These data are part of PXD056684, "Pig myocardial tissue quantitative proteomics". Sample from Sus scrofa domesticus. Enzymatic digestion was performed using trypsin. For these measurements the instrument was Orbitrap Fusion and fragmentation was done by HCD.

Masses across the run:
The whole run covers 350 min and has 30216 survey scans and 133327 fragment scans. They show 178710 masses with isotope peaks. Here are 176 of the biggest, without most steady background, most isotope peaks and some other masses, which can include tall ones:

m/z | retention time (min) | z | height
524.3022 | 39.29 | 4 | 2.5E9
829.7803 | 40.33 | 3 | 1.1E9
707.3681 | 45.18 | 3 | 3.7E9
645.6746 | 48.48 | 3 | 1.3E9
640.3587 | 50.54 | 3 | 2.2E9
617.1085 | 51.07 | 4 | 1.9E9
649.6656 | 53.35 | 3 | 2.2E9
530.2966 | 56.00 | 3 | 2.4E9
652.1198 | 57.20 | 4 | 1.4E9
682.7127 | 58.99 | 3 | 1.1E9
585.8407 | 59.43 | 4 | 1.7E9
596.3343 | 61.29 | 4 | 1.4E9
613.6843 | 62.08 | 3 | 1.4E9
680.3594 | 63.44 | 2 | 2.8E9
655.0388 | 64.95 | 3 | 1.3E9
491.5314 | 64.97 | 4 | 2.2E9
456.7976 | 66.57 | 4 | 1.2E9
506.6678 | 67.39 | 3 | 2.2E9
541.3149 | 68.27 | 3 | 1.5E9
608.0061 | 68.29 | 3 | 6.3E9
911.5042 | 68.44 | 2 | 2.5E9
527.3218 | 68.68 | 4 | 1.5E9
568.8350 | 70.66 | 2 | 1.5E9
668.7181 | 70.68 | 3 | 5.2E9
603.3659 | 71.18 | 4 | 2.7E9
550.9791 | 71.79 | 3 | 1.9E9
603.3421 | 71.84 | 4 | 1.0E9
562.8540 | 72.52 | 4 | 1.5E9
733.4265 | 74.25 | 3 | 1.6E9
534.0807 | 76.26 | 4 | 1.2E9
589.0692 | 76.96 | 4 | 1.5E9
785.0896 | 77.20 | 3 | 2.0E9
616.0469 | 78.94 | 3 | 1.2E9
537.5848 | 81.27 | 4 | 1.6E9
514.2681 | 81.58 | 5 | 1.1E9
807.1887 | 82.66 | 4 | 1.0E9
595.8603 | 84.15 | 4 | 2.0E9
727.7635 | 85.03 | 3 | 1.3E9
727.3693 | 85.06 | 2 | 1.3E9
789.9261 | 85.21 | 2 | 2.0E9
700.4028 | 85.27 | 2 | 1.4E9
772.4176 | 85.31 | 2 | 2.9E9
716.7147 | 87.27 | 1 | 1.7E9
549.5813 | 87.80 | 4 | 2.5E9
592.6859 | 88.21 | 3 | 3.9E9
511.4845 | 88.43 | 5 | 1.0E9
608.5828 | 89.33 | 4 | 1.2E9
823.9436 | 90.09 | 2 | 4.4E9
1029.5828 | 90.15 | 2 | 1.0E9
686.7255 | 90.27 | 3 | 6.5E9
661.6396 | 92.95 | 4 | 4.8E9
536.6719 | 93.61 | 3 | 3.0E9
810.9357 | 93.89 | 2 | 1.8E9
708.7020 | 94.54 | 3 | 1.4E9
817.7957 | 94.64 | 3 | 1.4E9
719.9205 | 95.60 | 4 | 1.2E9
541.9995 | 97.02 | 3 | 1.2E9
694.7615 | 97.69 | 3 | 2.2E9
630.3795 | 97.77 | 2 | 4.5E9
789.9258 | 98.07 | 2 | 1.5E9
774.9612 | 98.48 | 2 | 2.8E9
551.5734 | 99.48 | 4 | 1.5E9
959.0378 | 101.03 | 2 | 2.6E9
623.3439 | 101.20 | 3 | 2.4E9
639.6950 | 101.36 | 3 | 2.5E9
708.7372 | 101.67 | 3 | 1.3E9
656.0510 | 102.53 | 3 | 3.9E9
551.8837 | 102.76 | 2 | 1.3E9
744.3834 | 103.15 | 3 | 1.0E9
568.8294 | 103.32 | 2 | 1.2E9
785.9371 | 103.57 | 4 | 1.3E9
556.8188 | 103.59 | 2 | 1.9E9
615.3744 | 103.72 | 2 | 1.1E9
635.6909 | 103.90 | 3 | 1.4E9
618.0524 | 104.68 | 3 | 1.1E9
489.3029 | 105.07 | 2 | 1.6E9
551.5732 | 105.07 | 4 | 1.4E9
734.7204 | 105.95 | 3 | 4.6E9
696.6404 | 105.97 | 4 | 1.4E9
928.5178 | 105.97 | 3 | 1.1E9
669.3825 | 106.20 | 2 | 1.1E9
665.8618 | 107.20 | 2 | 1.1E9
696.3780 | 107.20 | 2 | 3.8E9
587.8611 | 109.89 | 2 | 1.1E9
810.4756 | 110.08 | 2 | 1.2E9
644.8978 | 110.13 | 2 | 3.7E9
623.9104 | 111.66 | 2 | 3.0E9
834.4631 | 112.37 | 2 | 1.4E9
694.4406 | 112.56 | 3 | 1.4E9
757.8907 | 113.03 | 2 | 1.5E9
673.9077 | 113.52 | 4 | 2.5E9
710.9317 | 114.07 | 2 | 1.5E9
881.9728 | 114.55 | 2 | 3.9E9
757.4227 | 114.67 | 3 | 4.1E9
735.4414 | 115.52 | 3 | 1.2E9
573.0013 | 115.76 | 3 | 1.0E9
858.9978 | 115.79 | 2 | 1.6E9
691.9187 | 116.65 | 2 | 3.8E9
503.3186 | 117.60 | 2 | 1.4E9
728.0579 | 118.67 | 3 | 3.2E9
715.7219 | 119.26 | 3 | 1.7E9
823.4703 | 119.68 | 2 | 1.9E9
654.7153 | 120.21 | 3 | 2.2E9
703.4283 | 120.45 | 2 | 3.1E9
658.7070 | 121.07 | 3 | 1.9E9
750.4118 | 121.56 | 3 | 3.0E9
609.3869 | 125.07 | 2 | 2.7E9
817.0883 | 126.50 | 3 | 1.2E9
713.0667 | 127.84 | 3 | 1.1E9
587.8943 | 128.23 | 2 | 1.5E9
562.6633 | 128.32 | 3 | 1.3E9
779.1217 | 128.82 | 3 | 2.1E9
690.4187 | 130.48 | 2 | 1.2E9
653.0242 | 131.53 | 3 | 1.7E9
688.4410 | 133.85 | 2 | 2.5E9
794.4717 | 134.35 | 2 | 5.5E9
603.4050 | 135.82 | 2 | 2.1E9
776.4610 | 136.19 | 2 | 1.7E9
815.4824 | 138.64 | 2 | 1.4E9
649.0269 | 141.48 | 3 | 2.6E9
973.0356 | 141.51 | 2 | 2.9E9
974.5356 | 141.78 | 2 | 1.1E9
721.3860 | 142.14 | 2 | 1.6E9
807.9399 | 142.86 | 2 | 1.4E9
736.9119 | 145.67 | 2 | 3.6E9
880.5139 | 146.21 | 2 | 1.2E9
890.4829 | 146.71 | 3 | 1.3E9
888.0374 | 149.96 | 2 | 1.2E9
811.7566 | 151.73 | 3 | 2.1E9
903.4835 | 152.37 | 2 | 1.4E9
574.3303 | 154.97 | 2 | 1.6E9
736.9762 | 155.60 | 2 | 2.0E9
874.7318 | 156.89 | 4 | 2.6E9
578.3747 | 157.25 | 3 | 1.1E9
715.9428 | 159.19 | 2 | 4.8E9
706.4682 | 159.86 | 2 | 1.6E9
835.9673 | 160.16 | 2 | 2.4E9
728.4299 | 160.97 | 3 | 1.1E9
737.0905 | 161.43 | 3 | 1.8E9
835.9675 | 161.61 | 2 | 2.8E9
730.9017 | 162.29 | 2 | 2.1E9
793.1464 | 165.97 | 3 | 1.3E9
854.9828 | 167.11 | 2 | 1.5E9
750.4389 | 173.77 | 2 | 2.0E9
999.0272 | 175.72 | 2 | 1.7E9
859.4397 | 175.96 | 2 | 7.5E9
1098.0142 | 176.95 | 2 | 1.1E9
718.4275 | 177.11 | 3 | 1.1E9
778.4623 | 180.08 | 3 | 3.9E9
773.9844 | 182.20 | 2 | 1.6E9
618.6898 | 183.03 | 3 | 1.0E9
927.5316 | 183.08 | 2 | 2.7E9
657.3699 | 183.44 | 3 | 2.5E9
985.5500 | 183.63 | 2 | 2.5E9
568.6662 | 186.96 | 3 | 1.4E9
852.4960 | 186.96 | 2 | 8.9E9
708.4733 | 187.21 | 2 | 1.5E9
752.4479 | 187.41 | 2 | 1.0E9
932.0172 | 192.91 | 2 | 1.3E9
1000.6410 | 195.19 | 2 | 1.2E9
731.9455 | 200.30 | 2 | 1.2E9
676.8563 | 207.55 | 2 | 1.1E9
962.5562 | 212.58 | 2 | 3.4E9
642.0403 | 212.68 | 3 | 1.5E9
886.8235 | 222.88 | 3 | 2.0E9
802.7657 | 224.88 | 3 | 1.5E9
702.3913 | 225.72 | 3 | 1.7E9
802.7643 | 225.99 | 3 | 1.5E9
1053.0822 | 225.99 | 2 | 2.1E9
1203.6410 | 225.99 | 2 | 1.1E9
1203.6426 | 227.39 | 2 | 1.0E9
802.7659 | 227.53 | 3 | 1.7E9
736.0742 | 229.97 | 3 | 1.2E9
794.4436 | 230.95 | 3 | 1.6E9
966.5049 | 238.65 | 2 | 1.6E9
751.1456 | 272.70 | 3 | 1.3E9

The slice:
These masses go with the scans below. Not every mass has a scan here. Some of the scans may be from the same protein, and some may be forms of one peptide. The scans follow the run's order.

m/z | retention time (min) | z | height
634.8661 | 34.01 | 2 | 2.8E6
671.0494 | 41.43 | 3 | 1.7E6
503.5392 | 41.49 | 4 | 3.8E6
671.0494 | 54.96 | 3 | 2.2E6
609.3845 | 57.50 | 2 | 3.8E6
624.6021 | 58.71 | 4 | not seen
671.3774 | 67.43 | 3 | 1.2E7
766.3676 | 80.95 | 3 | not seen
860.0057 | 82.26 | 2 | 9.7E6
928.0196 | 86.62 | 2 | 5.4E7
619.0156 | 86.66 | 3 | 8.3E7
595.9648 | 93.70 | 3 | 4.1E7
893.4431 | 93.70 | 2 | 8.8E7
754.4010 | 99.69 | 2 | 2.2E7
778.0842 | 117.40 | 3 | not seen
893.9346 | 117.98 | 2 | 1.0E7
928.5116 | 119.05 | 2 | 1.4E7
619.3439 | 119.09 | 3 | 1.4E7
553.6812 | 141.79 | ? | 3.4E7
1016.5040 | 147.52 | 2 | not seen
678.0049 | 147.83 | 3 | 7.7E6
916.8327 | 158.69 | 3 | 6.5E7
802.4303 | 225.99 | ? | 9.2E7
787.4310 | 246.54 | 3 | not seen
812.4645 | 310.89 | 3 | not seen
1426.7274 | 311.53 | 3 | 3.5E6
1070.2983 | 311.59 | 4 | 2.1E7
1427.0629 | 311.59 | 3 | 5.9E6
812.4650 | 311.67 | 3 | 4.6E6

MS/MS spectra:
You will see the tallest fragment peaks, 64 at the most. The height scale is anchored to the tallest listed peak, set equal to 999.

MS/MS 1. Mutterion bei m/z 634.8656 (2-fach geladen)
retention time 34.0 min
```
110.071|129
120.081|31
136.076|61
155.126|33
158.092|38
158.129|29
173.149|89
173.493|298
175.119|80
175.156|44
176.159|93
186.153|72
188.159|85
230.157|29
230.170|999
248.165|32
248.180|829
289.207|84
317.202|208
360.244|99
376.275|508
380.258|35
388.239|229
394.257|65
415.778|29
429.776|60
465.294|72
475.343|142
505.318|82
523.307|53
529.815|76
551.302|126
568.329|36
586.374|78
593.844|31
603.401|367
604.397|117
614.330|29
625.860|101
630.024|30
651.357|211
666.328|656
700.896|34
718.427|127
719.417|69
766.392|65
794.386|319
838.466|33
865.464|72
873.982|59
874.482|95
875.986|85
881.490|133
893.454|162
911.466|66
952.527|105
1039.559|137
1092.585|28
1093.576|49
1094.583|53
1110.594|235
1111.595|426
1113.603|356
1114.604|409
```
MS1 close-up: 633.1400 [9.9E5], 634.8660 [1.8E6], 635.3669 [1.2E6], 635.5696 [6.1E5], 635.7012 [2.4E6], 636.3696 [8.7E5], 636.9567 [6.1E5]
Interpretation: (tmt)-SAYDQVK(tmt) (confidence 99%)
Ion assignments: 376.275 (y1), 475.343 (y2), 603.401 (y3), 718.427 (y4), 881.490 (y5), 952.527 (y6), 317.202 (b1), 388.239 (b2), 551.302 (b3), 666.328 (b4), 794.386 (b5), 893.454 (b6), 586.374 (y3-NH3), 289.207 (a1), 360.244 (a2), 523.307 (a3), 766.392 (a5), 865.464 (a6), 625.860 (prec-H2O 2+), 136.076 (Imm-Y), 230.170 (intact tag)

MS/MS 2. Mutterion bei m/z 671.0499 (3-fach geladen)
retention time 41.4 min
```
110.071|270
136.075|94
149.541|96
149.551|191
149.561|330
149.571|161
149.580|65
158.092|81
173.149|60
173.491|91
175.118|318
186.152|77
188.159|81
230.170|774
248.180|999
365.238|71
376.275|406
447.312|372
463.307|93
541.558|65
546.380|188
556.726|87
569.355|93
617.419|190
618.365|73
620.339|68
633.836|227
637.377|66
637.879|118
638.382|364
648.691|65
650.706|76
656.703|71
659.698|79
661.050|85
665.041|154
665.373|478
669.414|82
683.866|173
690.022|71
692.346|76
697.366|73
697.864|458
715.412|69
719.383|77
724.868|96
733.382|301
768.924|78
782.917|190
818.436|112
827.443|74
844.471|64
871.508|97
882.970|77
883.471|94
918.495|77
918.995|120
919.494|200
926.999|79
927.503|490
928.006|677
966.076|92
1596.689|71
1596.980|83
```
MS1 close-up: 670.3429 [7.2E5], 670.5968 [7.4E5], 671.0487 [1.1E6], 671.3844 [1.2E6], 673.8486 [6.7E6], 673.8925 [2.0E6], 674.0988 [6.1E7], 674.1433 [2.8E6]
Interpretation: (tmt)-RGSNATSSLYQAVAK(tmt) (confidence 90%)
Ion assignments: 376.275 (y1), 447.312 (y2), 546.380 (y3), 617.419 (y4), 633.836 (b10 2+), 697.864 (b11 2+), 733.382 (b12 2+), 782.917 (b13 2+), 818.436 (b14 2+), 724.868 (b12-NH3 2+), 665.041 (prec-H2O 3+), 665.373 (prec-NH3 3+), 136.075 (Imm-Y), 230.170 (intact tag)

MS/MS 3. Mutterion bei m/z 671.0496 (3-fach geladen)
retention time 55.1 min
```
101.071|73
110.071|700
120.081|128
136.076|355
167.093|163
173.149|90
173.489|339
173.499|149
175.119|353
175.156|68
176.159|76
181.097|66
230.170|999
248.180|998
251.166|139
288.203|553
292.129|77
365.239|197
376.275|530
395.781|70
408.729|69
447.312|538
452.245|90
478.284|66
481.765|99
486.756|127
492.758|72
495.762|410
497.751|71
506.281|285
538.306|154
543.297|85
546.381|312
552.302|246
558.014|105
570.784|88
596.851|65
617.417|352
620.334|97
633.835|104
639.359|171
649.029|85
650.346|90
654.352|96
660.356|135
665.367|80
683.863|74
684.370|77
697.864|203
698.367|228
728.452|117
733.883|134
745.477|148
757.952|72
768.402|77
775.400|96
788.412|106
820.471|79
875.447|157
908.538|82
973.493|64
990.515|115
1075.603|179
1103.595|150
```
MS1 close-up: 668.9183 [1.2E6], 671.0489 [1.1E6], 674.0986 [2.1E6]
The same precursor as scan 2, but 14 min later. Shared peaks include that scan's b10 2+, b11 2+, y1, y2, y3 and y4.
Interpretation: (tmt)-RGSNATSSLYQAVAK(tmt) (confidence 99%)
Ion assignments: 376.275 (y1), 447.312 (y2), 546.381 (y3), 617.417 (y4), 745.477 (y5), 908.538 (y6), 408.729 (b6 2+), 452.245 (b7 2+), 990.515 (b8), 495.762 (b8 2+), 1103.595 (b9), 552.302 (b9 2+), 633.835 (b10 2+), 697.864 (b11 2+), 728.452 (y5-NH3), 973.493 (b8-NH3), 486.756 (b8-H2O 2+), 543.297 (b9-H2O 2+), 1075.603 (a9), 665.367 (prec-NH3 3+), 101.071 (Imm-Q), 136.076 (Imm-Y), 230.170 (intact tag), 698.367 (b11 2+ 13C)

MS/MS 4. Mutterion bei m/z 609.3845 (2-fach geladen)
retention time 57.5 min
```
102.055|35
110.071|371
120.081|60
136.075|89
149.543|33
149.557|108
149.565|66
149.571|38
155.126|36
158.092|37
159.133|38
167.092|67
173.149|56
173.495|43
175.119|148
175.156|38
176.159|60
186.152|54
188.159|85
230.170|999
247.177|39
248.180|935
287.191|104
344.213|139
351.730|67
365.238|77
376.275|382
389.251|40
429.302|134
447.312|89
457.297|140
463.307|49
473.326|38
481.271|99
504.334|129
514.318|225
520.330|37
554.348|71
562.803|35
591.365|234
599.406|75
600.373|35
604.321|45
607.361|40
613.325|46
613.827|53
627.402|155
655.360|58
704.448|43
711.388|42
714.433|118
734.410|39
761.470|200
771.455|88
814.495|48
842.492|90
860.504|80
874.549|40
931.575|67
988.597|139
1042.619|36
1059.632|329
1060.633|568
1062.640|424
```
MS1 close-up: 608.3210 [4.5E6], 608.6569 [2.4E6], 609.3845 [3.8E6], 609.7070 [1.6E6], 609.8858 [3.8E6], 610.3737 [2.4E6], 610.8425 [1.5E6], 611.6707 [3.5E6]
Interpretation: (tmt)-GGLGLSGAK(tmt) (confidence 99%)
Ion assignments: 376.275 (y1), 447.312 (y2), 504.334 (y3), 591.365 (y4), 704.448 (y5), 761.470 (y6), 874.549 (y7), 931.575 (y8), 287.191 (b1), 344.213 (b2), 457.297 (b3), 514.318 (b4), 627.402 (b5), 714.433 (b6), 771.455 (b7), 842.492 (b8), 429.302 (a3), 599.406 (a5), 814.495 (a8), 600.373 (prec-H2O 2+), 230.170 (intact tag)

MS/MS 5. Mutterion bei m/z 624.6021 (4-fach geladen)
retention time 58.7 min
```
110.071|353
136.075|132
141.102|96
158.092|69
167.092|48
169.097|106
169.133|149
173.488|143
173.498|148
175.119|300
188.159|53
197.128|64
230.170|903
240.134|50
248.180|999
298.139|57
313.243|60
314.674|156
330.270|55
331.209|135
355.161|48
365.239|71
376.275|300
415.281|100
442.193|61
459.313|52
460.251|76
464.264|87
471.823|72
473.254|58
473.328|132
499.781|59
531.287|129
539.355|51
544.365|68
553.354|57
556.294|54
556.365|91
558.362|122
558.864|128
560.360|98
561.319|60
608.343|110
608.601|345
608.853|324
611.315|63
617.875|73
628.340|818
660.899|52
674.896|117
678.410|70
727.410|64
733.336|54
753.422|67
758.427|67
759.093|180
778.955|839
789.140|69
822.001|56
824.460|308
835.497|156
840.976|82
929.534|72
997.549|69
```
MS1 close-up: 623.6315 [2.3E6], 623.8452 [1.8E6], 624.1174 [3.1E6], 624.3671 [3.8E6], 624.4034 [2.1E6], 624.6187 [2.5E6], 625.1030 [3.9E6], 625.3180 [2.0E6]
Interpretation: (tmt)-LK(tmt)EIYENM(ox)APGENK(tmt)R (confidence 90%)
Ion assignments: 175.119 (y1), 929.534 (y6), 415.281 (b3 2+), 471.823 (b4 2+), 553.354 (b5 2+), 617.875 (b6 2+), 674.896 (b7 2+), 158.092 (y1-NH3), 608.601 (prec-CH4SO 4+), 136.075 (Imm-Y), 230.170 (intact tag), 608.853 (prec-CH4SO 4+ 13C)

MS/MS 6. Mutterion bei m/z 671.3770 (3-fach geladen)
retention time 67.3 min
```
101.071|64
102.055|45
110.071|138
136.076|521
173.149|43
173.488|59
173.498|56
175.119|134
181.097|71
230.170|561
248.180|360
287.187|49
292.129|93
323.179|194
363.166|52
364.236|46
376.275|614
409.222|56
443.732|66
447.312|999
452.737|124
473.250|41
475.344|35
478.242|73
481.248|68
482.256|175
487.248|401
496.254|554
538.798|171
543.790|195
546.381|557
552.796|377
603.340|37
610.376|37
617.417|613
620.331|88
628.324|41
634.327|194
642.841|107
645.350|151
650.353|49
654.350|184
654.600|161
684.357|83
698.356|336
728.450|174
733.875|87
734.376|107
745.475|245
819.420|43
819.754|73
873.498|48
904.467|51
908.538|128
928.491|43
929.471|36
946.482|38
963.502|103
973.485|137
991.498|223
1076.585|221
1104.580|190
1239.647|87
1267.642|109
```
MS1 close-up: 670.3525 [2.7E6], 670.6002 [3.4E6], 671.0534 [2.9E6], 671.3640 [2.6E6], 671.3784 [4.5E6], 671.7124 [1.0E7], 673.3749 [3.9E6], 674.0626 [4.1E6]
Relative to scan 2, the neutral mass is about 0.98 Da heavier. The peaks in common include that scan's y1, y2, y3 and y4. Moved by the same mass, divided by the ion's charge: scan 2's b10 2+ to 634.327, b11 2+ to 698.356, b12 2+ to 733.875.
Interpretation: (tmt)-RGSN(deam)ATSSLYQAVAK(tmt) (confidence 95%)
Ion assignments: 376.275 (y1), 447.312 (y2), 546.381 (y3), 617.417 (y4), 745.475 (y5), 908.538 (y6), 645.350 (b4), 323.179 (b4 2+), 409.222 (b6 2+), 904.467 (b7), 452.737 (b7 2+), 991.498 (b8), 496.254 (b8 2+), 1104.580 (b9), 552.796 (b9 2+), 1267.642 (b10), 634.327 (b10 2+), 698.356 (b11 2+), 733.875 (b12 2+), 728.450 (y5-NH3), 628.324 (b4-NH3), 443.732 (b7-H2O 2+), 973.485 (b8-H2O), 487.248 (b8-H2O 2+), 543.790 (b9-H2O 2+), 963.502 (a8), 1076.585 (a9), 1239.647 (a10), 292.129 (int(YQ)), 363.166 (int(YQA)), 101.071 (Imm-Q), 136.076 (Imm-Y), 230.170 (intact tag), 734.376 (b12 2+ 13C)

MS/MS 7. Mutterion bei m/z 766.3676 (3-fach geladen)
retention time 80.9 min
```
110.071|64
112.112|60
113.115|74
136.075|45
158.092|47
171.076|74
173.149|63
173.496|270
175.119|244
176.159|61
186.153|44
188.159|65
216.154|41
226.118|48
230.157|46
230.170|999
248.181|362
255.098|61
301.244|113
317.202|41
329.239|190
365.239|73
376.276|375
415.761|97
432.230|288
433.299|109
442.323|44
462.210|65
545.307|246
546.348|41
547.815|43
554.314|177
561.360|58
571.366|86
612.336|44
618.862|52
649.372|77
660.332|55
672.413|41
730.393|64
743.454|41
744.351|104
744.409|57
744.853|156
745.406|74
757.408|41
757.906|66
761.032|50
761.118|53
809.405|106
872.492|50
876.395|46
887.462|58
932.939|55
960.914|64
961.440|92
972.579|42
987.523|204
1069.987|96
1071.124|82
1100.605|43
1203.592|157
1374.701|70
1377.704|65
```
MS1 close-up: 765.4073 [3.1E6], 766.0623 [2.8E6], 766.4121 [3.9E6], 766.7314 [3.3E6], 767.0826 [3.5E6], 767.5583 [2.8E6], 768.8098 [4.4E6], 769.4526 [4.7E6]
Interpretation: unassigned

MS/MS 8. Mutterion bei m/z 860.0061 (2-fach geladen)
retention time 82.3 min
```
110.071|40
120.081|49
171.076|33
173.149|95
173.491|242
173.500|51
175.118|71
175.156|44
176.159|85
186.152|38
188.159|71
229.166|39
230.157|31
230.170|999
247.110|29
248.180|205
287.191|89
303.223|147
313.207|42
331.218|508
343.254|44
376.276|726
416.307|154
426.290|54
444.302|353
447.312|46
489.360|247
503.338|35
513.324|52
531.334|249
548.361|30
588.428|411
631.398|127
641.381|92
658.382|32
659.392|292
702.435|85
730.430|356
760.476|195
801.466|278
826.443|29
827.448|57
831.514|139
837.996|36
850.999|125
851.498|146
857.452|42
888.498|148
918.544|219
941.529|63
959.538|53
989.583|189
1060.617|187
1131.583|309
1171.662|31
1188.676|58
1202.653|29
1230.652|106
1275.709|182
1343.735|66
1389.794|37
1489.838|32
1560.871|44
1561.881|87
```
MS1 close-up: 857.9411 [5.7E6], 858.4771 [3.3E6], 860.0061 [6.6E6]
Interpretation: (tmt)-TISQAASAGDVIK(tmt) (confidence 99%)
Ion assignments: 376.276 (y1), 489.360 (y2), 588.428 (y3), 760.476 (y5), 831.514 (y6), 918.544 (y7), 989.583 (y8), 1060.617 (y9), 1188.676 (y10), 1275.709 (y11), 331.218 (b1), 444.302 (b2), 531.334 (b3), 659.392 (b4), 730.430 (b5), 801.466 (b6), 888.498 (b7), 959.538 (b8), 1131.583 (b10), 1230.652 (b11), 1343.735 (b12), 426.290 (b2-H2O), 513.324 (b3-H2O), 641.381 (b4-H2O), 941.529 (b8-H2O), 303.223 (a1), 416.307 (a2), 503.338 (a3), 631.398 (a4), 702.435 (a5), 1202.653 (a11), 850.999 (prec-H2O 2+), 851.498 (prec-NH3 2+), 230.170 (intact tag)

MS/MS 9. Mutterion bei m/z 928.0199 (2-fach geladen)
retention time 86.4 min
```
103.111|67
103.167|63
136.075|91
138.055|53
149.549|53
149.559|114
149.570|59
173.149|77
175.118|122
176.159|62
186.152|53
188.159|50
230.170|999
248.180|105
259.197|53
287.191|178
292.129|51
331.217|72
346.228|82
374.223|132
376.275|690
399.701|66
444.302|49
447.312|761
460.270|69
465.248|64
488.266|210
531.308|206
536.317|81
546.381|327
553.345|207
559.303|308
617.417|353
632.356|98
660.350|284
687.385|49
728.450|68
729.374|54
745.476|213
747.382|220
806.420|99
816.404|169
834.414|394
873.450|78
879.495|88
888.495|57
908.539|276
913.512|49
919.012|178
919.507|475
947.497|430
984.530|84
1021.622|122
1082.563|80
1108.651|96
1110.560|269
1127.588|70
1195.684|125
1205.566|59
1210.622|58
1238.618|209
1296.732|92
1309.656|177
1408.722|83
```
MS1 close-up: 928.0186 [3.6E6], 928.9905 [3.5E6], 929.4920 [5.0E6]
Relative to scan 3, this peptide measures about 156.10 Da lighter. The peaks in common include that scan's y1, y2, y3, y4, y5 and y6. Shifted by that mass: scan 3's b8 to 834.414 (b7 here), b9 to 947.497 (b8 here).
Interpretation: (tmt)-GSNATSSLYQAVAK(tmt) (confidence 99%)
Ion assignments: 376.275 (y1), 447.312 (y2), 546.381 (y3), 617.417 (y4), 745.476 (y5), 908.539 (y6), 1021.622 (y7), 1108.651 (y8), 1195.684 (y9), 1296.732 (y10), 287.191 (b1), 374.223 (b2), 488.266 (b3), 559.303 (b4), 660.350 (b5), 747.382 (b6), 834.414 (b7), 947.497 (b8), 1110.560 (b9), 1238.618 (b10), 1309.656 (b11), 1408.722 (b12), 728.450 (y5-NH3), 729.374 (b6-H2O), 816.404 (b7-H2O), 259.197 (a1), 346.228 (a2), 460.270 (a3), 531.308 (a4), 632.356 (a5), 806.420 (a7), 1082.563 (a9), 1210.622 (a10), 919.012 (prec-H2O 2+), 919.507 (prec-NH3 2+), 292.129 (int(YQ)), 136.075 (Imm-Y), 230.170 (intact tag)
Probably co-isolated: (tmt)-TLNEADC(cam)ATVPPAIR (2+, m/z 928.99): 175.118 (y1), 444.302 (b2), 553.345 (y5), 687.385 (b4), 873.450 (b6), 984.530 (y9), 1205.566 (b9)

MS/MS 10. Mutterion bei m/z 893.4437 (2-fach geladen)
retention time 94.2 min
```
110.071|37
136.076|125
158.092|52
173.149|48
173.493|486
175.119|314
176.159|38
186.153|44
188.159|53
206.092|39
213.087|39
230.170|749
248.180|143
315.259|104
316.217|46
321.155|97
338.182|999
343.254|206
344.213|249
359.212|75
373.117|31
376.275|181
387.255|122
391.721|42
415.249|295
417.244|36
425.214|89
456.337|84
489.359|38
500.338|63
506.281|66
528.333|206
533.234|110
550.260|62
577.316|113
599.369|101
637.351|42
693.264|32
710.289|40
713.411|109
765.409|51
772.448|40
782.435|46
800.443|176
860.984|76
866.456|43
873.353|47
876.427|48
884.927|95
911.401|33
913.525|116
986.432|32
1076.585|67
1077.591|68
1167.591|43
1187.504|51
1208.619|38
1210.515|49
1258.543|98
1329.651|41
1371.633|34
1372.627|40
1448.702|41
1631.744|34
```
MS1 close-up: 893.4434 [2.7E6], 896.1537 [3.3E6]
Interpretation: (tmt)-NALANSLYC(cam)PDYR (confidence 99%)
Ion assignments: 175.119 (y1), 338.182 (y2), 550.260 (y4), 710.289 (y5), 873.353 (y6), 986.432 (y7), 1187.504 (y9), 1258.543 (y10), 1371.633 (y11), 344.213 (b1), 415.249 (b2), 528.333 (b3), 599.369 (b4), 713.411 (b5), 800.443 (b6), 913.525 (b7), 1076.585 (b8), 1448.702 (b11), 158.092 (y1-NH3), 321.155 (y2-NH3), 533.234 (y4-NH3), 693.264 (y5-NH3), 782.435 (b6-H2O), 316.217 (a1), 387.255 (a2), 500.338 (a3), 772.448 (a6), 884.927 (prec-NH3 2+), 213.087 (int(PD)), 373.117 (int(C(cam)PD)), 136.076 (Imm-Y), 230.170 (intact tag), 1077.591 (b8 13C), 1372.627 (y11 13C)

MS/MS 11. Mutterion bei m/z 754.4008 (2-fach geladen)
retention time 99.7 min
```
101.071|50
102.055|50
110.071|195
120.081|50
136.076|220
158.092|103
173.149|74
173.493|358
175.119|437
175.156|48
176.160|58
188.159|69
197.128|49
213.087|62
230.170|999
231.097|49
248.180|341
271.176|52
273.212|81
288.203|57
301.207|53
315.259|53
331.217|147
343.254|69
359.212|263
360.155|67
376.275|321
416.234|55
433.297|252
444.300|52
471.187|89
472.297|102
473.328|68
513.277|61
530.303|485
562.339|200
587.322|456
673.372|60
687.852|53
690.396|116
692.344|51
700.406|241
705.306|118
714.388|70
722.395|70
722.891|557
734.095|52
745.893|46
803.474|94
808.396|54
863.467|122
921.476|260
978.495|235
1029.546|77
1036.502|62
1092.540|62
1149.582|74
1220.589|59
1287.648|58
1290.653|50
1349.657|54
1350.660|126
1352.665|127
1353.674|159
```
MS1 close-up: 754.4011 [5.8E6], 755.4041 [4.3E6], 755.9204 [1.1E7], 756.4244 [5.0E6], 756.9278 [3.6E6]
Interpretation: (tmt)-ELDLYDNQIR (confidence 99%)
Ion assignments: 175.119 (y1), 288.203 (y2), 530.303 (y4), 808.396 (y6), 921.476 (y7), 1036.502 (y8), 1149.582 (y9), 359.212 (b1), 472.297 (b2), 587.322 (b3), 700.406 (b4), 863.467 (b5), 978.495 (b6), 1092.540 (b7), 1220.589 (b8), 158.092 (y1-NH3), 271.176 (y2-NH3), 513.277 (y4-NH3), 331.217 (a1), 444.300 (a2), 745.893 (prec-NH3 2+), 101.071 (Imm-Q), 102.055 (Imm-E), 136.076 (Imm-Y), 230.170 (intact tag)

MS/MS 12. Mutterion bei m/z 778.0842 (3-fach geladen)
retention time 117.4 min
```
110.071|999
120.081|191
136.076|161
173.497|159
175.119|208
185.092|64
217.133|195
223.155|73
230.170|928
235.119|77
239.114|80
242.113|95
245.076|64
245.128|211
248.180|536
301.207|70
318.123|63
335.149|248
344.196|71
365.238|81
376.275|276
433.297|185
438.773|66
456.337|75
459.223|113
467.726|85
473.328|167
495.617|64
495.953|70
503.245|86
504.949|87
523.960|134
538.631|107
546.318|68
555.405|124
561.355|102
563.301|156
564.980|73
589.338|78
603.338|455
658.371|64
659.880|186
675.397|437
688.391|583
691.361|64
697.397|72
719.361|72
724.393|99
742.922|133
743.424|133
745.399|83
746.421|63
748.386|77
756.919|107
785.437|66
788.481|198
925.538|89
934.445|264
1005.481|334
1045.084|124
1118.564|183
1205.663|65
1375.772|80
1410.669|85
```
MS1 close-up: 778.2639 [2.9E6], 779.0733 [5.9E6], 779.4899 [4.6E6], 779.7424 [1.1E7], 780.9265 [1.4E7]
Interpretation: (tmt)-K(tmt)SMAASGNLGHTPFVDEL (confidence 90%)
Ion assignments: 719.361 (y6), 438.773 (b4 2+), 546.318 (b7 2+), 1205.663 (b8), 603.338 (b8 2+), 659.880 (b9 2+), 1375.772 (b10), 688.391 (b10 2+), 756.919 (b11 2+), 788.481 (b3-NH3), 344.196 (int(PFV)), 459.223 (int(PFVD)), 110.071 (Imm-H), 120.081 (Imm-F), 230.170 (intact tag)

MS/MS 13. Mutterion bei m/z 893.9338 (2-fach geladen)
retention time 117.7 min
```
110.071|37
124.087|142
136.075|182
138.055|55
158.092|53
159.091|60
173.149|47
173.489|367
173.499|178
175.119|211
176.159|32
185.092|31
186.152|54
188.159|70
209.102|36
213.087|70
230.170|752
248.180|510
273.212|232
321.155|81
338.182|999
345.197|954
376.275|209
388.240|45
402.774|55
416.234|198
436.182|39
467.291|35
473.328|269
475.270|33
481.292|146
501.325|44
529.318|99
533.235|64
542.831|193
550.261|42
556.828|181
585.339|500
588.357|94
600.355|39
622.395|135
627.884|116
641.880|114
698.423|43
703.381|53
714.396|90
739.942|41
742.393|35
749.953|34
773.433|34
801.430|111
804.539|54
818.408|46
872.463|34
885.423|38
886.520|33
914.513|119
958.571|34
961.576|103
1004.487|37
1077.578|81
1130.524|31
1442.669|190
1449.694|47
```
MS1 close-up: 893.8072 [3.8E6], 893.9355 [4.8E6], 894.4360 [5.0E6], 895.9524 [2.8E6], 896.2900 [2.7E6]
Against scan 10, the neutral mass is about 0.98 Da heavier. Recurring here: that scan's y1, y2 and y4. Shifted by that mass: that scan's b1 to 345.197, b2 to 416.234, b3 to 529.318, b4 to 600.355, b5 to 714.396.
Interpretation: (tmt)-N(deam)ALANSLYC(cam)PDYR (confidence 99%)
Ion assignments: 175.119 (y1), 338.182 (y2), 550.261 (y4), 1442.669 (y12), 345.197 (b1), 416.234 (b2), 529.318 (b3), 600.355 (b4), 714.396 (b5), 801.430 (b6), 914.513 (b7), 1077.578 (b8), 1449.694 (b11), 158.092 (y1-NH3), 321.155 (y2-NH3), 436.182 (y3-NH3), 533.235 (y4-NH3), 388.240 (a2), 501.325 (a3), 773.433 (a6), 886.520 (a7), 885.423 (prec-NH3 2+), 185.092 (int(PD-CO)), 213.087 (int(PD)), 136.075 (Imm-Y), 230.170 (intact tag)

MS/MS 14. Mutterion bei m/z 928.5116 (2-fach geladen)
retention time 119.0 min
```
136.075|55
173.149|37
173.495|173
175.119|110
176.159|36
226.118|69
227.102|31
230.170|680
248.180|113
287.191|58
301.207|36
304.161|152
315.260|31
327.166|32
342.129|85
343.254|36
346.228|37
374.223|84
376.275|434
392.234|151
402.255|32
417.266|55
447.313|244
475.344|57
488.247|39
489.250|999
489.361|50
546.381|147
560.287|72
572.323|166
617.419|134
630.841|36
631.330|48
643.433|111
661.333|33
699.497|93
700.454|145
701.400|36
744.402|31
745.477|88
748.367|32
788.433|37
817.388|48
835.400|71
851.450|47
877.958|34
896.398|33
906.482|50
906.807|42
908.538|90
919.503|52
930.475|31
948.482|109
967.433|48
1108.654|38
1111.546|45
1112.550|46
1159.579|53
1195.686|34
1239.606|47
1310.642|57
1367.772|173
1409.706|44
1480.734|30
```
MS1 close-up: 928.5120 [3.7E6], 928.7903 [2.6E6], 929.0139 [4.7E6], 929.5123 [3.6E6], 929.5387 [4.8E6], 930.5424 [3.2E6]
Relative to scan 9, this peptide measures about 0.98 Da heavier. Shared peaks include that scan's y1, y2, y3, y4, y5, y6, y8 and y9. Moved by the same mass: scan 9's b3 to 489.250, b4 to 560.287, b5 to 661.333, b6 to 748.367, b7 to 835.400.
Interpretation: (tmt)-GSN(deam)ATSSLYQAVAK(tmt) (confidence 99%)
Ion assignments: 376.275 (y1), 447.313 (y2), 546.381 (y3), 617.419 (y4), 745.477 (y5), 908.538 (y6), 1108.654 (y8), 1195.686 (y9), 1367.772 (y11), 287.191 (b1), 374.223 (b2), 489.250 (b3), 560.287 (b4), 661.333 (b5), 748.367 (b6), 835.400 (b7), 948.482 (b8), 1111.546 (b9), 1239.606 (b10), 1310.642 (b11), 1409.706 (b12), 1480.734 (b13), 817.388 (b7-H2O), 930.475 (b8-H2O), 346.228 (a2), 919.503 (prec-H2O 2+), 136.075 (Imm-Y), 230.170 (intact tag), 1112.550 (b9 13C)

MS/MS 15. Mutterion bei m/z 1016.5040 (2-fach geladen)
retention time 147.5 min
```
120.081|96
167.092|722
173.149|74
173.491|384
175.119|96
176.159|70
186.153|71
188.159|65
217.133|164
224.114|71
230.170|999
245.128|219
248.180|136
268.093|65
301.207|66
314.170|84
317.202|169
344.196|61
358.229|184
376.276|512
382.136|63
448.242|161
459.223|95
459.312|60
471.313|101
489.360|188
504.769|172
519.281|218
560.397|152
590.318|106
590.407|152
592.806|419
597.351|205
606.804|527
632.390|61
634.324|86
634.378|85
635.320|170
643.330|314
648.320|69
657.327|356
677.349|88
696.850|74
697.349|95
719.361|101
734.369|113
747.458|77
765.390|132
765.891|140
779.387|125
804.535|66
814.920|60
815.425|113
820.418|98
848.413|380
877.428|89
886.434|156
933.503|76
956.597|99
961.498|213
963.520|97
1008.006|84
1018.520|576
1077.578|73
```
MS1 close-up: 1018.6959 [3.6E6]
Interpretation: (tmt)-SMAASGNLGH(cam)TPFVDEL (confidence 90%)
Ion assignments: 719.361 (y6), 592.806 (y10 2+), 317.202 (b1), 448.242 (b2), 519.281 (b3), 590.318 (b4), 677.349 (b5), 734.369 (b6), 848.413 (b7), 961.498 (b8), 1018.520 (b9), 606.804 (b10 2+), 657.327 (b11 2+), 779.387 (b13 2+), 886.434 (b15 2+), 648.320 (b11-H2O 2+), 696.850 (b12-H2O 2+), 877.428 (b15-H2O 2+), 820.418 (a7), 933.503 (a8), 344.196 (int(PFV)), 459.223 (int(PFVD)), 120.081 (Imm-F), 230.170 (intact tag), 697.349 (b12-H2O 2+ 13C)

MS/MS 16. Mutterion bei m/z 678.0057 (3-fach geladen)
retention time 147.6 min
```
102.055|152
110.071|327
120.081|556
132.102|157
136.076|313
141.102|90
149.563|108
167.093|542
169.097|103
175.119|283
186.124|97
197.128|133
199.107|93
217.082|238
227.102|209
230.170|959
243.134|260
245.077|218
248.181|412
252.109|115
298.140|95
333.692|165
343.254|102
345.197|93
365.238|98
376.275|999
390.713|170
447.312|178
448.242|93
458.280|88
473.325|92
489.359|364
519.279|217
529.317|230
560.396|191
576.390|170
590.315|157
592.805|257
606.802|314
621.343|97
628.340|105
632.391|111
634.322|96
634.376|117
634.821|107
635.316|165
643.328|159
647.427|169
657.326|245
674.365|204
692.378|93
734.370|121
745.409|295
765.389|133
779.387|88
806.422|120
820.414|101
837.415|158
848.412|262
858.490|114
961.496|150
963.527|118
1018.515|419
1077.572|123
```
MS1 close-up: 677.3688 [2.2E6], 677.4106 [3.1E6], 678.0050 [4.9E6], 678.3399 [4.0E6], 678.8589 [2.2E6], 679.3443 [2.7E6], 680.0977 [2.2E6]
Same neutral mass as scan 15, in a different charge state and at about the same time. The peaks in common include scan 15's b6, b7, b8, b9, b10 2+, b11 2+, b13 2+ and y10 2+.
Interpretation: (tmt)-SMAASGNLGH(cam)TPFVDEL (confidence 90%)
Ion assignments: 132.102 (y1), 820.414 (y7), 592.805 (y10 2+), 448.242 (b2), 519.279 (b3), 590.315 (b4), 734.370 (b6), 848.412 (b7), 961.496 (b8), 1018.515 (b9), 606.802 (b10 2+), 657.326 (b11 2+), 779.387 (b13 2+), 243.134 (y2-H2O), 102.055 (Imm-E), 110.071 (Imm-H), 120.081 (Imm-F), 230.170 (intact tag)

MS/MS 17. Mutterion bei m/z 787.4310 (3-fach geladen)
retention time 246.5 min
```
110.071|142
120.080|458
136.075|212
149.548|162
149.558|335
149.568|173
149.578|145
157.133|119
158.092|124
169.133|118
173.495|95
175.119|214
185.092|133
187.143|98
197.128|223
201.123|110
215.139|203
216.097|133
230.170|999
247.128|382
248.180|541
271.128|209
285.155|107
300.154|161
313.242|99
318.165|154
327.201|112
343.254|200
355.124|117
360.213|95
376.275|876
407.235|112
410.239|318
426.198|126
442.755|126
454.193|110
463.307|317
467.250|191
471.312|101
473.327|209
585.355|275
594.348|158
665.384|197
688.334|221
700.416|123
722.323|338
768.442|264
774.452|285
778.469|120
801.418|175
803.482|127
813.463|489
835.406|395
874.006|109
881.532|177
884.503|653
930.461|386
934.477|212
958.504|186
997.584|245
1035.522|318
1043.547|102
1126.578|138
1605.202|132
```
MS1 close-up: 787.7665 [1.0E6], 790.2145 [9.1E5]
Interpretation: (tmt)-LQNLDALTNLTVLSMQSNR (confidence 99%)
Ion assignments: 175.119 (y1), 722.323 (y6), 835.406 (y7), 934.477 (y8), 1035.522 (y9), 343.254 (b1), 471.312 (b2), 585.355 (b3), 813.463 (b5), 884.503 (b6), 997.584 (b7), 158.092 (y1-NH3), 300.154 (int(LDA)), 230.170 (intact tag)

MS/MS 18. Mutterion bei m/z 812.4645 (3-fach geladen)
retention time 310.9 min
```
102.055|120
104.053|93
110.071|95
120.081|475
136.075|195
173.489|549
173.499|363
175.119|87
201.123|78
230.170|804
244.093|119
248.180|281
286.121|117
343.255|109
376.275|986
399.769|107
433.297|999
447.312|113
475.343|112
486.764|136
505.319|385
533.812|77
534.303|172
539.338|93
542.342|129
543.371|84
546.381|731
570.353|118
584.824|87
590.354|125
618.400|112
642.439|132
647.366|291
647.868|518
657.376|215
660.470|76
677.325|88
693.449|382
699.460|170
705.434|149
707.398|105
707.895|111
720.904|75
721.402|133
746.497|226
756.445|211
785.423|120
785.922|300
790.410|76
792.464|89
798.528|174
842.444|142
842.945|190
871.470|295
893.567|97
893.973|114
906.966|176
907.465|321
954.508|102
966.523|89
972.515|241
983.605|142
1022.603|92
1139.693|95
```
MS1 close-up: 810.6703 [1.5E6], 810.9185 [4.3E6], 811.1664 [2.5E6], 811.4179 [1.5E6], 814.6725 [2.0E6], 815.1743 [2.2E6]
Interpretation: (tmt)-AIENVDTLTNLESLFLGK(tmt) (confidence 99%)
Ion assignments: 376.275 (y1), 433.297 (y2), 546.381 (y3), 693.449 (y4), 893.567 (y6), 1022.603 (y7), 657.376 (b4), 756.445 (b5), 871.470 (b6), 972.515 (b7), 954.508 (b7-H2O), 102.055 (Imm-E), 120.081 (Imm-F), 230.170 (intact tag)
Probably co-isolated: (tmt)-ITVVGVGQVGMAC(cam)AISILGK(tmt) (3+, m/z 811.14): 543.371 (b3), 642.439 (b4), 699.460 (b5), 746.497 (y5), 798.528 (b6), 983.605 (b8), 1139.693 (b10)

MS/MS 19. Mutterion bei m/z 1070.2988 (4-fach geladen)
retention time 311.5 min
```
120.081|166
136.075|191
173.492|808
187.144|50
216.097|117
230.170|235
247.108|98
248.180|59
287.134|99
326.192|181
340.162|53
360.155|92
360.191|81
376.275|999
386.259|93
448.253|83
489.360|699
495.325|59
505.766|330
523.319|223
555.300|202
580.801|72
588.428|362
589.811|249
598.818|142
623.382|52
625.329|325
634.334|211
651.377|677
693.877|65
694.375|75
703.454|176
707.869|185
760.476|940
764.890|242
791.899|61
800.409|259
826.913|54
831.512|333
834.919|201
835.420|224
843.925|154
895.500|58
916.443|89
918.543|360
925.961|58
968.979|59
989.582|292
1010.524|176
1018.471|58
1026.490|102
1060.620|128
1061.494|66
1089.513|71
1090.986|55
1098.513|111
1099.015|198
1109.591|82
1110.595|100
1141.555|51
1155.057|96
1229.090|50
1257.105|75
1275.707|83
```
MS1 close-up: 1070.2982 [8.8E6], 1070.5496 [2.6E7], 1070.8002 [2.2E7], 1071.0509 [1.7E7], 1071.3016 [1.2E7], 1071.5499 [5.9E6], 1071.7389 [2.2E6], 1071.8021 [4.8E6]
Relative to scan 8, this peptide measures about 2559.17 Da heavier. Shared peaks include that scan's y2, y3, y5, y6, y7, y8, y9 and y11.
Interpretation: (tmt)-GVHQPFDVSAFNASYSDSGLFGIYTISQAASAGDVIK(tmt) (confidence 99%)
Ion assignments: 376.275 (y1), 489.360 (y2), 588.428 (y3), 703.454 (y4), 760.476 (y5), 831.512 (y6), 918.543 (y7), 989.582 (y8), 1060.620 (y9), 1275.707 (y11), 386.259 (b2), 523.319 (b3), 651.377 (b4), 326.192 (b4 2+), 895.500 (b6), 448.253 (b6 2+), 1010.524 (b7), 505.766 (b7 2+), 1109.591 (b8), 555.300 (b8 2+), 598.818 (b9 2+), 634.334 (b10 2+), 707.869 (b11 2+), 764.890 (b12 2+), 800.409 (b13 2+), 843.925 (b14 2+), 968.979 (b16 2+), 1026.490 (b17 2+), 1098.513 (b19 2+), 1155.057 (b20 2+), 1257.105 (b22 2+), 589.811 (b9-H2O 2+), 625.329 (b10-H2O 2+), 791.899 (b13-NH3 2+), 834.919 (b14-H2O 2+), 916.443 (b15-H2O 2+), 1061.494 (b18-NH3 2+), 1089.513 (b19-H2O 2+), 495.325 (a3), 623.382 (a4), 216.097 (int(SQ)), 287.134 (int(SQA)), 360.155 (int(PFD)), 120.081 (Imm-F), 136.075 (Imm-Y), 230.170 (intact tag), 835.420 (b14-H2O 2+ 13C), 1099.015 (b19 2+ 13C), 1110.595 (b8 13C)

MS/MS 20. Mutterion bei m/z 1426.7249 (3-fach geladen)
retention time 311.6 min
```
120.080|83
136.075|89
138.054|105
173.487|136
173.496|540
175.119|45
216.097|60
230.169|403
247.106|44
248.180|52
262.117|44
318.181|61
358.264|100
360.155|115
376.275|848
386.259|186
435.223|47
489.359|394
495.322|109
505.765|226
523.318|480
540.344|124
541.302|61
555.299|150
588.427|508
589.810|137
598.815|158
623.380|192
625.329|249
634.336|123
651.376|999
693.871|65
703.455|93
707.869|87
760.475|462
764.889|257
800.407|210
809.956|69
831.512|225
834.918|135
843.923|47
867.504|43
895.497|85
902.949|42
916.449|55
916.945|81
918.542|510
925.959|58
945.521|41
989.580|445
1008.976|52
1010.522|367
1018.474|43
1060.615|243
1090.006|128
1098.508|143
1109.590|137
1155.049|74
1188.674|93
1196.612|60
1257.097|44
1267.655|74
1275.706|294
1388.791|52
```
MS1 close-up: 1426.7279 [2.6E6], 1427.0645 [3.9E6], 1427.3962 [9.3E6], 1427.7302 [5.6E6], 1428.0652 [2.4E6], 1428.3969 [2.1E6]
Same neutral mass as scan 19, at another charge and at about the same time. Shared peaks include scan 19's y3, y4, y5, y6, y7, y8, y9 and y11.
Interpretation: (tmt)-GVHQPFDVSAFNASYSDSGLFGIYTISQAASAGDVIK(tmt) (confidence 99%)
Ion assignments: 376.275 (y1), 489.359 (y2), 588.427 (y3), 703.455 (y4), 760.475 (y5), 831.512 (y6), 918.542 (y7), 989.580 (y8), 1060.615 (y9), 1188.674 (y10), 1275.706 (y11), 1388.791 (y12), 386.259 (b2), 523.318 (b3), 651.376 (b4), 895.497 (b6), 1010.522 (b7), 505.765 (b7 2+), 1109.590 (b8), 555.299 (b8 2+), 1196.612 (b9), 598.815 (b9 2+), 1267.655 (b10), 634.336 (b10 2+), 707.869 (b11 2+), 764.889 (b12 2+), 800.407 (b13 2+), 843.923 (b14 2+), 1098.508 (b19 2+), 1155.049 (b20 2+), 1257.097 (b22 2+), 589.810 (b9-H2O 2+), 625.329 (b10-H2O 2+), 834.918 (b14-H2O 2+), 916.449 (b15-H2O 2+), 916.945 (b15-NH3 2+), 1090.006 (b19-NH3 2+), 358.264 (a2), 495.322 (a3), 623.380 (a4), 867.504 (a6), 216.097 (int(SQ)), 262.117 (int(FN)), 318.181 (int(GLF)), 360.155 (int(PFD)), 435.223 (int(GIYT)), 120.080 (Imm-F), 136.075 (Imm-Y), 230.169 (intact tag)

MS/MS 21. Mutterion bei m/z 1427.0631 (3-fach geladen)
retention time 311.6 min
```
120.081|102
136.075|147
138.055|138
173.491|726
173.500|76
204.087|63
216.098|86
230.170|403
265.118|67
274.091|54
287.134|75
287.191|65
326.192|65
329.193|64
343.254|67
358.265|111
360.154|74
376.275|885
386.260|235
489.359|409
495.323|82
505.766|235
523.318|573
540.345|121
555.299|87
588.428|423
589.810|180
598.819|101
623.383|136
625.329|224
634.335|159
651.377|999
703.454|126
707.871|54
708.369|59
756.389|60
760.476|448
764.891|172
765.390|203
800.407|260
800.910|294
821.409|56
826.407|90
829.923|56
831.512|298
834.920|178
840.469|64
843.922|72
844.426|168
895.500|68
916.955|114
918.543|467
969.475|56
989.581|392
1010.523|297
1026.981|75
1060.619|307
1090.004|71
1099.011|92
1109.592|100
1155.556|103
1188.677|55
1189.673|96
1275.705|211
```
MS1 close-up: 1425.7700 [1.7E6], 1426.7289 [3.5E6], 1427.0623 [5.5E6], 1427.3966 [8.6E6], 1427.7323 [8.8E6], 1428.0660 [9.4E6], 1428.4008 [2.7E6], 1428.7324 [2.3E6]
Interpretation: (tmt)-GVHQPFDVSAFNASYSDSGLFGIYTISQAASAGDVIK(tmt) selected as M+1 (confidence 65%) or (tmt)-GVHQPFDVSAFN(deam)ASYSDSGLFGIYTISQAASAGDVIK(tmt) (confidence 15%) or another sequence or form (confidence 20%)
Deamidation and a 13C precursor both add about 1 Da.
Ion assignments for the leading candidate: 376.275 (y1), 489.359 (y2), 588.428 (y3), 703.454 (y4), 760.476 (y5), 831.512 (y6), 918.543 (y7), 989.581 (y8), 1060.619 (y9), 1188.677 (y10), 1275.705 (y11), 287.191 (b1), 386.260 (b2), 523.318 (b3), 651.377 (b4), 326.192 (b4 2+), 895.500 (b6), 1010.523 (b7), 505.766 (b7 2+), 1109.592 (b8), 555.299 (b8 2+), 598.819 (b9 2+), 634.335 (b10 2+), 707.871 (b11 2+), 764.891 (b12 2+), 800.407 (b13 2+), 843.922 (b14 2+), 589.810 (b9-H2O 2+), 625.329 (b10-H2O 2+), 834.920 (b14-H2O 2+), 1090.004 (b19-NH3 2+), 358.265 (a2), 495.323 (a3), 623.383 (a4), 216.098 (int(SQ)), 265.118 (int(YT)), 287.134 (int(SQA)), 360.154 (int(PFD)), 120.081 (Imm-F), 136.075 (Imm-Y), 230.170 (intact tag), 708.369 (b11 2+ 13C), 765.390 (b12 2+ 13C), 800.910 (b13 2+ 13C), 844.426 (b14 2+ 13C), 1189.673 (y10 13C)

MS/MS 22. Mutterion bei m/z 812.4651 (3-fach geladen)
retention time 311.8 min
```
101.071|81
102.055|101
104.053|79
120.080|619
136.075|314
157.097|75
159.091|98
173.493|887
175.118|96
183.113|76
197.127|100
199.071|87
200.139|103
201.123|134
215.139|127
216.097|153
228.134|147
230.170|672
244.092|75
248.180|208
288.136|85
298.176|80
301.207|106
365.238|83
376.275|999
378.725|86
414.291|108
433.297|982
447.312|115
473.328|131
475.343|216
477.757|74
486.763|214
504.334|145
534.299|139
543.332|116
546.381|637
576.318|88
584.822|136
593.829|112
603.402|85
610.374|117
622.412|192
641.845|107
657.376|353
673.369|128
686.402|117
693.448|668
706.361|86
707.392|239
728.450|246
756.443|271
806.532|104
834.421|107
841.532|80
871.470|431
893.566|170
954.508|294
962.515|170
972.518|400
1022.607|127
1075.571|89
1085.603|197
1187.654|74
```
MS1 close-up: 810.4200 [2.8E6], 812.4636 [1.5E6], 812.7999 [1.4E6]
The same precursor as scan 18. The peaks in common include that scan's b6, b7, y1, y2, y3, y4, y6 and y7.
Interpretation: (tmt)-AIENVDTLTNLESLFLGK(tmt) (confidence 99%)
Ion assignments: 376.275 (y1), 433.297 (y2), 546.381 (y3), 693.448 (y4), 806.532 (y5), 893.566 (y6), 1022.607 (y7), 301.207 (b1), 414.291 (b2), 543.332 (b3), 657.376 (b4), 756.443 (b5), 871.470 (b6), 972.518 (b7), 1085.603 (b8), 954.508 (b7-H2O), 728.450 (a5), 183.113 (int(SL-H2O)), 197.127 (int(TL-H2O)), 200.139 (int(NL-CO)), 201.123 (int(SL)), 215.139 (int(TL)), 216.097 (int(TN)), 228.134 (int(NL)), 244.092 (int(EN)), 102.055 (Imm-E), 120.080 (Imm-F), 230.170 (intact tag)

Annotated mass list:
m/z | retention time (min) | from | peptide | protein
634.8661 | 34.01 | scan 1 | (tmt)-SAYDQVK(tmt) | Cytochrome b-c1 complex subunit 2, mitochondrial (A0A480ZC83)
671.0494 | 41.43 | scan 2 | (tmt)-RGSNATSSLYQAVAK(tmt) | Cytochrome b-c1 complex subunit 2, mitochondrial (A0A480ZC83)
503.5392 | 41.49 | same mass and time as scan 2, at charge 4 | (tmt)-RGSNATSSLYQAVAK(tmt) | Cytochrome b-c1 complex subunit 2, mitochondrial (A0A480ZC83)
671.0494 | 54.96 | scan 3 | (tmt)-RGSNATSSLYQAVAK(tmt) | Cytochrome b-c1 complex subunit 2, mitochondrial (A0A480ZC83)
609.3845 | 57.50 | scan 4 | (tmt)-GGLGLSGAK(tmt) | Cytochrome b-c1 complex subunit 2, mitochondrial (A0A480ZC83)
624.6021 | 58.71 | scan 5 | (tmt)-LK(tmt)EIYENM(ox)APGENK(tmt)R | PSMD2
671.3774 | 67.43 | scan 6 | (tmt)-RGSN(deam)ATSSLYQAVAK(tmt) | Cytochrome b-c1 complex subunit 2, mitochondrial (A0A480ZC83)
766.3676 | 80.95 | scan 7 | no label | -
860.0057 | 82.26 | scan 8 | (tmt)-TISQAASAGDVIK(tmt) | Cytochrome b-c1 complex subunit 2, mitochondrial (A0A480ZC83)
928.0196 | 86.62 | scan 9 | (tmt)-GSNATSSLYQAVAK(tmt) | Cytochrome b-c1 complex subunit 2, mitochondrial (A0A480ZC83)
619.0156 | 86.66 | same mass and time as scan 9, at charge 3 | (tmt)-GSNATSSLYQAVAK(tmt) | Cytochrome b-c1 complex subunit 2, mitochondrial (A0A480ZC83)
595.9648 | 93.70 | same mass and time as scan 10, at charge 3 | (tmt)-NALANSLYC(cam)PDYR | Cytochrome b-c1 complex subunit 2, mitochondrial (A0A480ZC83)
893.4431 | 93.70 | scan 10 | (tmt)-NALANSLYC(cam)PDYR | Cytochrome b-c1 complex subunit 2, mitochondrial (A0A480ZC83)
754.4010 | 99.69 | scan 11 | (tmt)-ELDLYDNQIR | Protein phosphatase 1 regulatory subunit 7 (A0A4X1T0A4)
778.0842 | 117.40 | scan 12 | (tmt)-K(tmt)SMAASGNLGHTPFVDEL | Cytochrome b-c1 complex subunit 2, mitochondrial (A0A480ZC83)
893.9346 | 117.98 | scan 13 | (tmt)-N(deam)ALANSLYC(cam)PDYR | Cytochrome b-c1 complex subunit 2, mitochondrial (A0A480ZC83)
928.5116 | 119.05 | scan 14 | (tmt)-GSN(deam)ATSSLYQAVAK(tmt) | Cytochrome b-c1 complex subunit 2, mitochondrial (A0A480ZC83)
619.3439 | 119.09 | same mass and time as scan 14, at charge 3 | (tmt)-GSN(deam)ATSSLYQAVAK(tmt) | Cytochrome b-c1 complex subunit 2, mitochondrial (A0A480ZC83)
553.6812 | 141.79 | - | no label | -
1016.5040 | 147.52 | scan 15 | (tmt)-SMAASGNLGH(cam)TPFVDEL | Cytochrome b-c1 complex subunit 2, mitochondrial (A0A480ZC83)
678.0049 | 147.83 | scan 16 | (tmt)-SMAASGNLGH(cam)TPFVDEL | Cytochrome b-c1 complex subunit 2, mitochondrial (A0A480ZC83)
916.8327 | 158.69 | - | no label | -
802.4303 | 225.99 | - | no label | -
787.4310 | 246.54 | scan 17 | (tmt)-LQNLDALTNLTVLSMQSNR | Protein phosphatase 1 regulatory subunit 7 (A0A4X1T0A4)
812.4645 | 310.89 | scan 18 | (tmt)-AIENVDTLTNLESLFLGK(tmt) | Protein phosphatase 1 regulatory subunit 7 (A0A4X1T0A4)
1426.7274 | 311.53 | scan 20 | (tmt)-GVHQPFDVSAFNASYSDSGLFGIYTISQAASAGDVIK(tmt) | Cytochrome b-c1 complex subunit 2, mitochondrial (A0A480ZC83)
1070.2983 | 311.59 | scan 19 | (tmt)-GVHQPFDVSAFNASYSDSGLFGIYTISQAASAGDVIK(tmt) | Cytochrome b-c1 complex subunit 2, mitochondrial (A0A480ZC83)
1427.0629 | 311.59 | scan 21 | (tmt)-GVHQPFDVSAFNASYSDSGLFGIYTISQAASAGDVIK(tmt) selected as M+1 (uncertain) | Cytochrome b-c1 complex subunit 2, mitochondrial (A0A480ZC83), if the peptide is right
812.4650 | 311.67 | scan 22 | (tmt)-AIENVDTLTNLESLFLGK(tmt) | Protein phosphatase 1 regulatory subunit 7 (A0A4X1T0A4)

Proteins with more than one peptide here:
- Scans 1, 2, 3, 4, 6, 8, 9, 10, 12, 13, 14, 15, 16, 19 and 20: 9 peptides of Cytochrome b-c1 complex subunit 2, mitochondrial (A0A480ZC83). These scans cover residues 187-199, 245-253, 304-362 and 439-456 of its 456 residues. Scan 21 may belong here too.
- Scans 11, 17, 18 and 22: 3 peptides of Protein phosphatase 1 regulatory subunit 7 (A0A4X1T0A4). These scans cover residues 124-133, 200-217 and 223-241 of its 483 residues.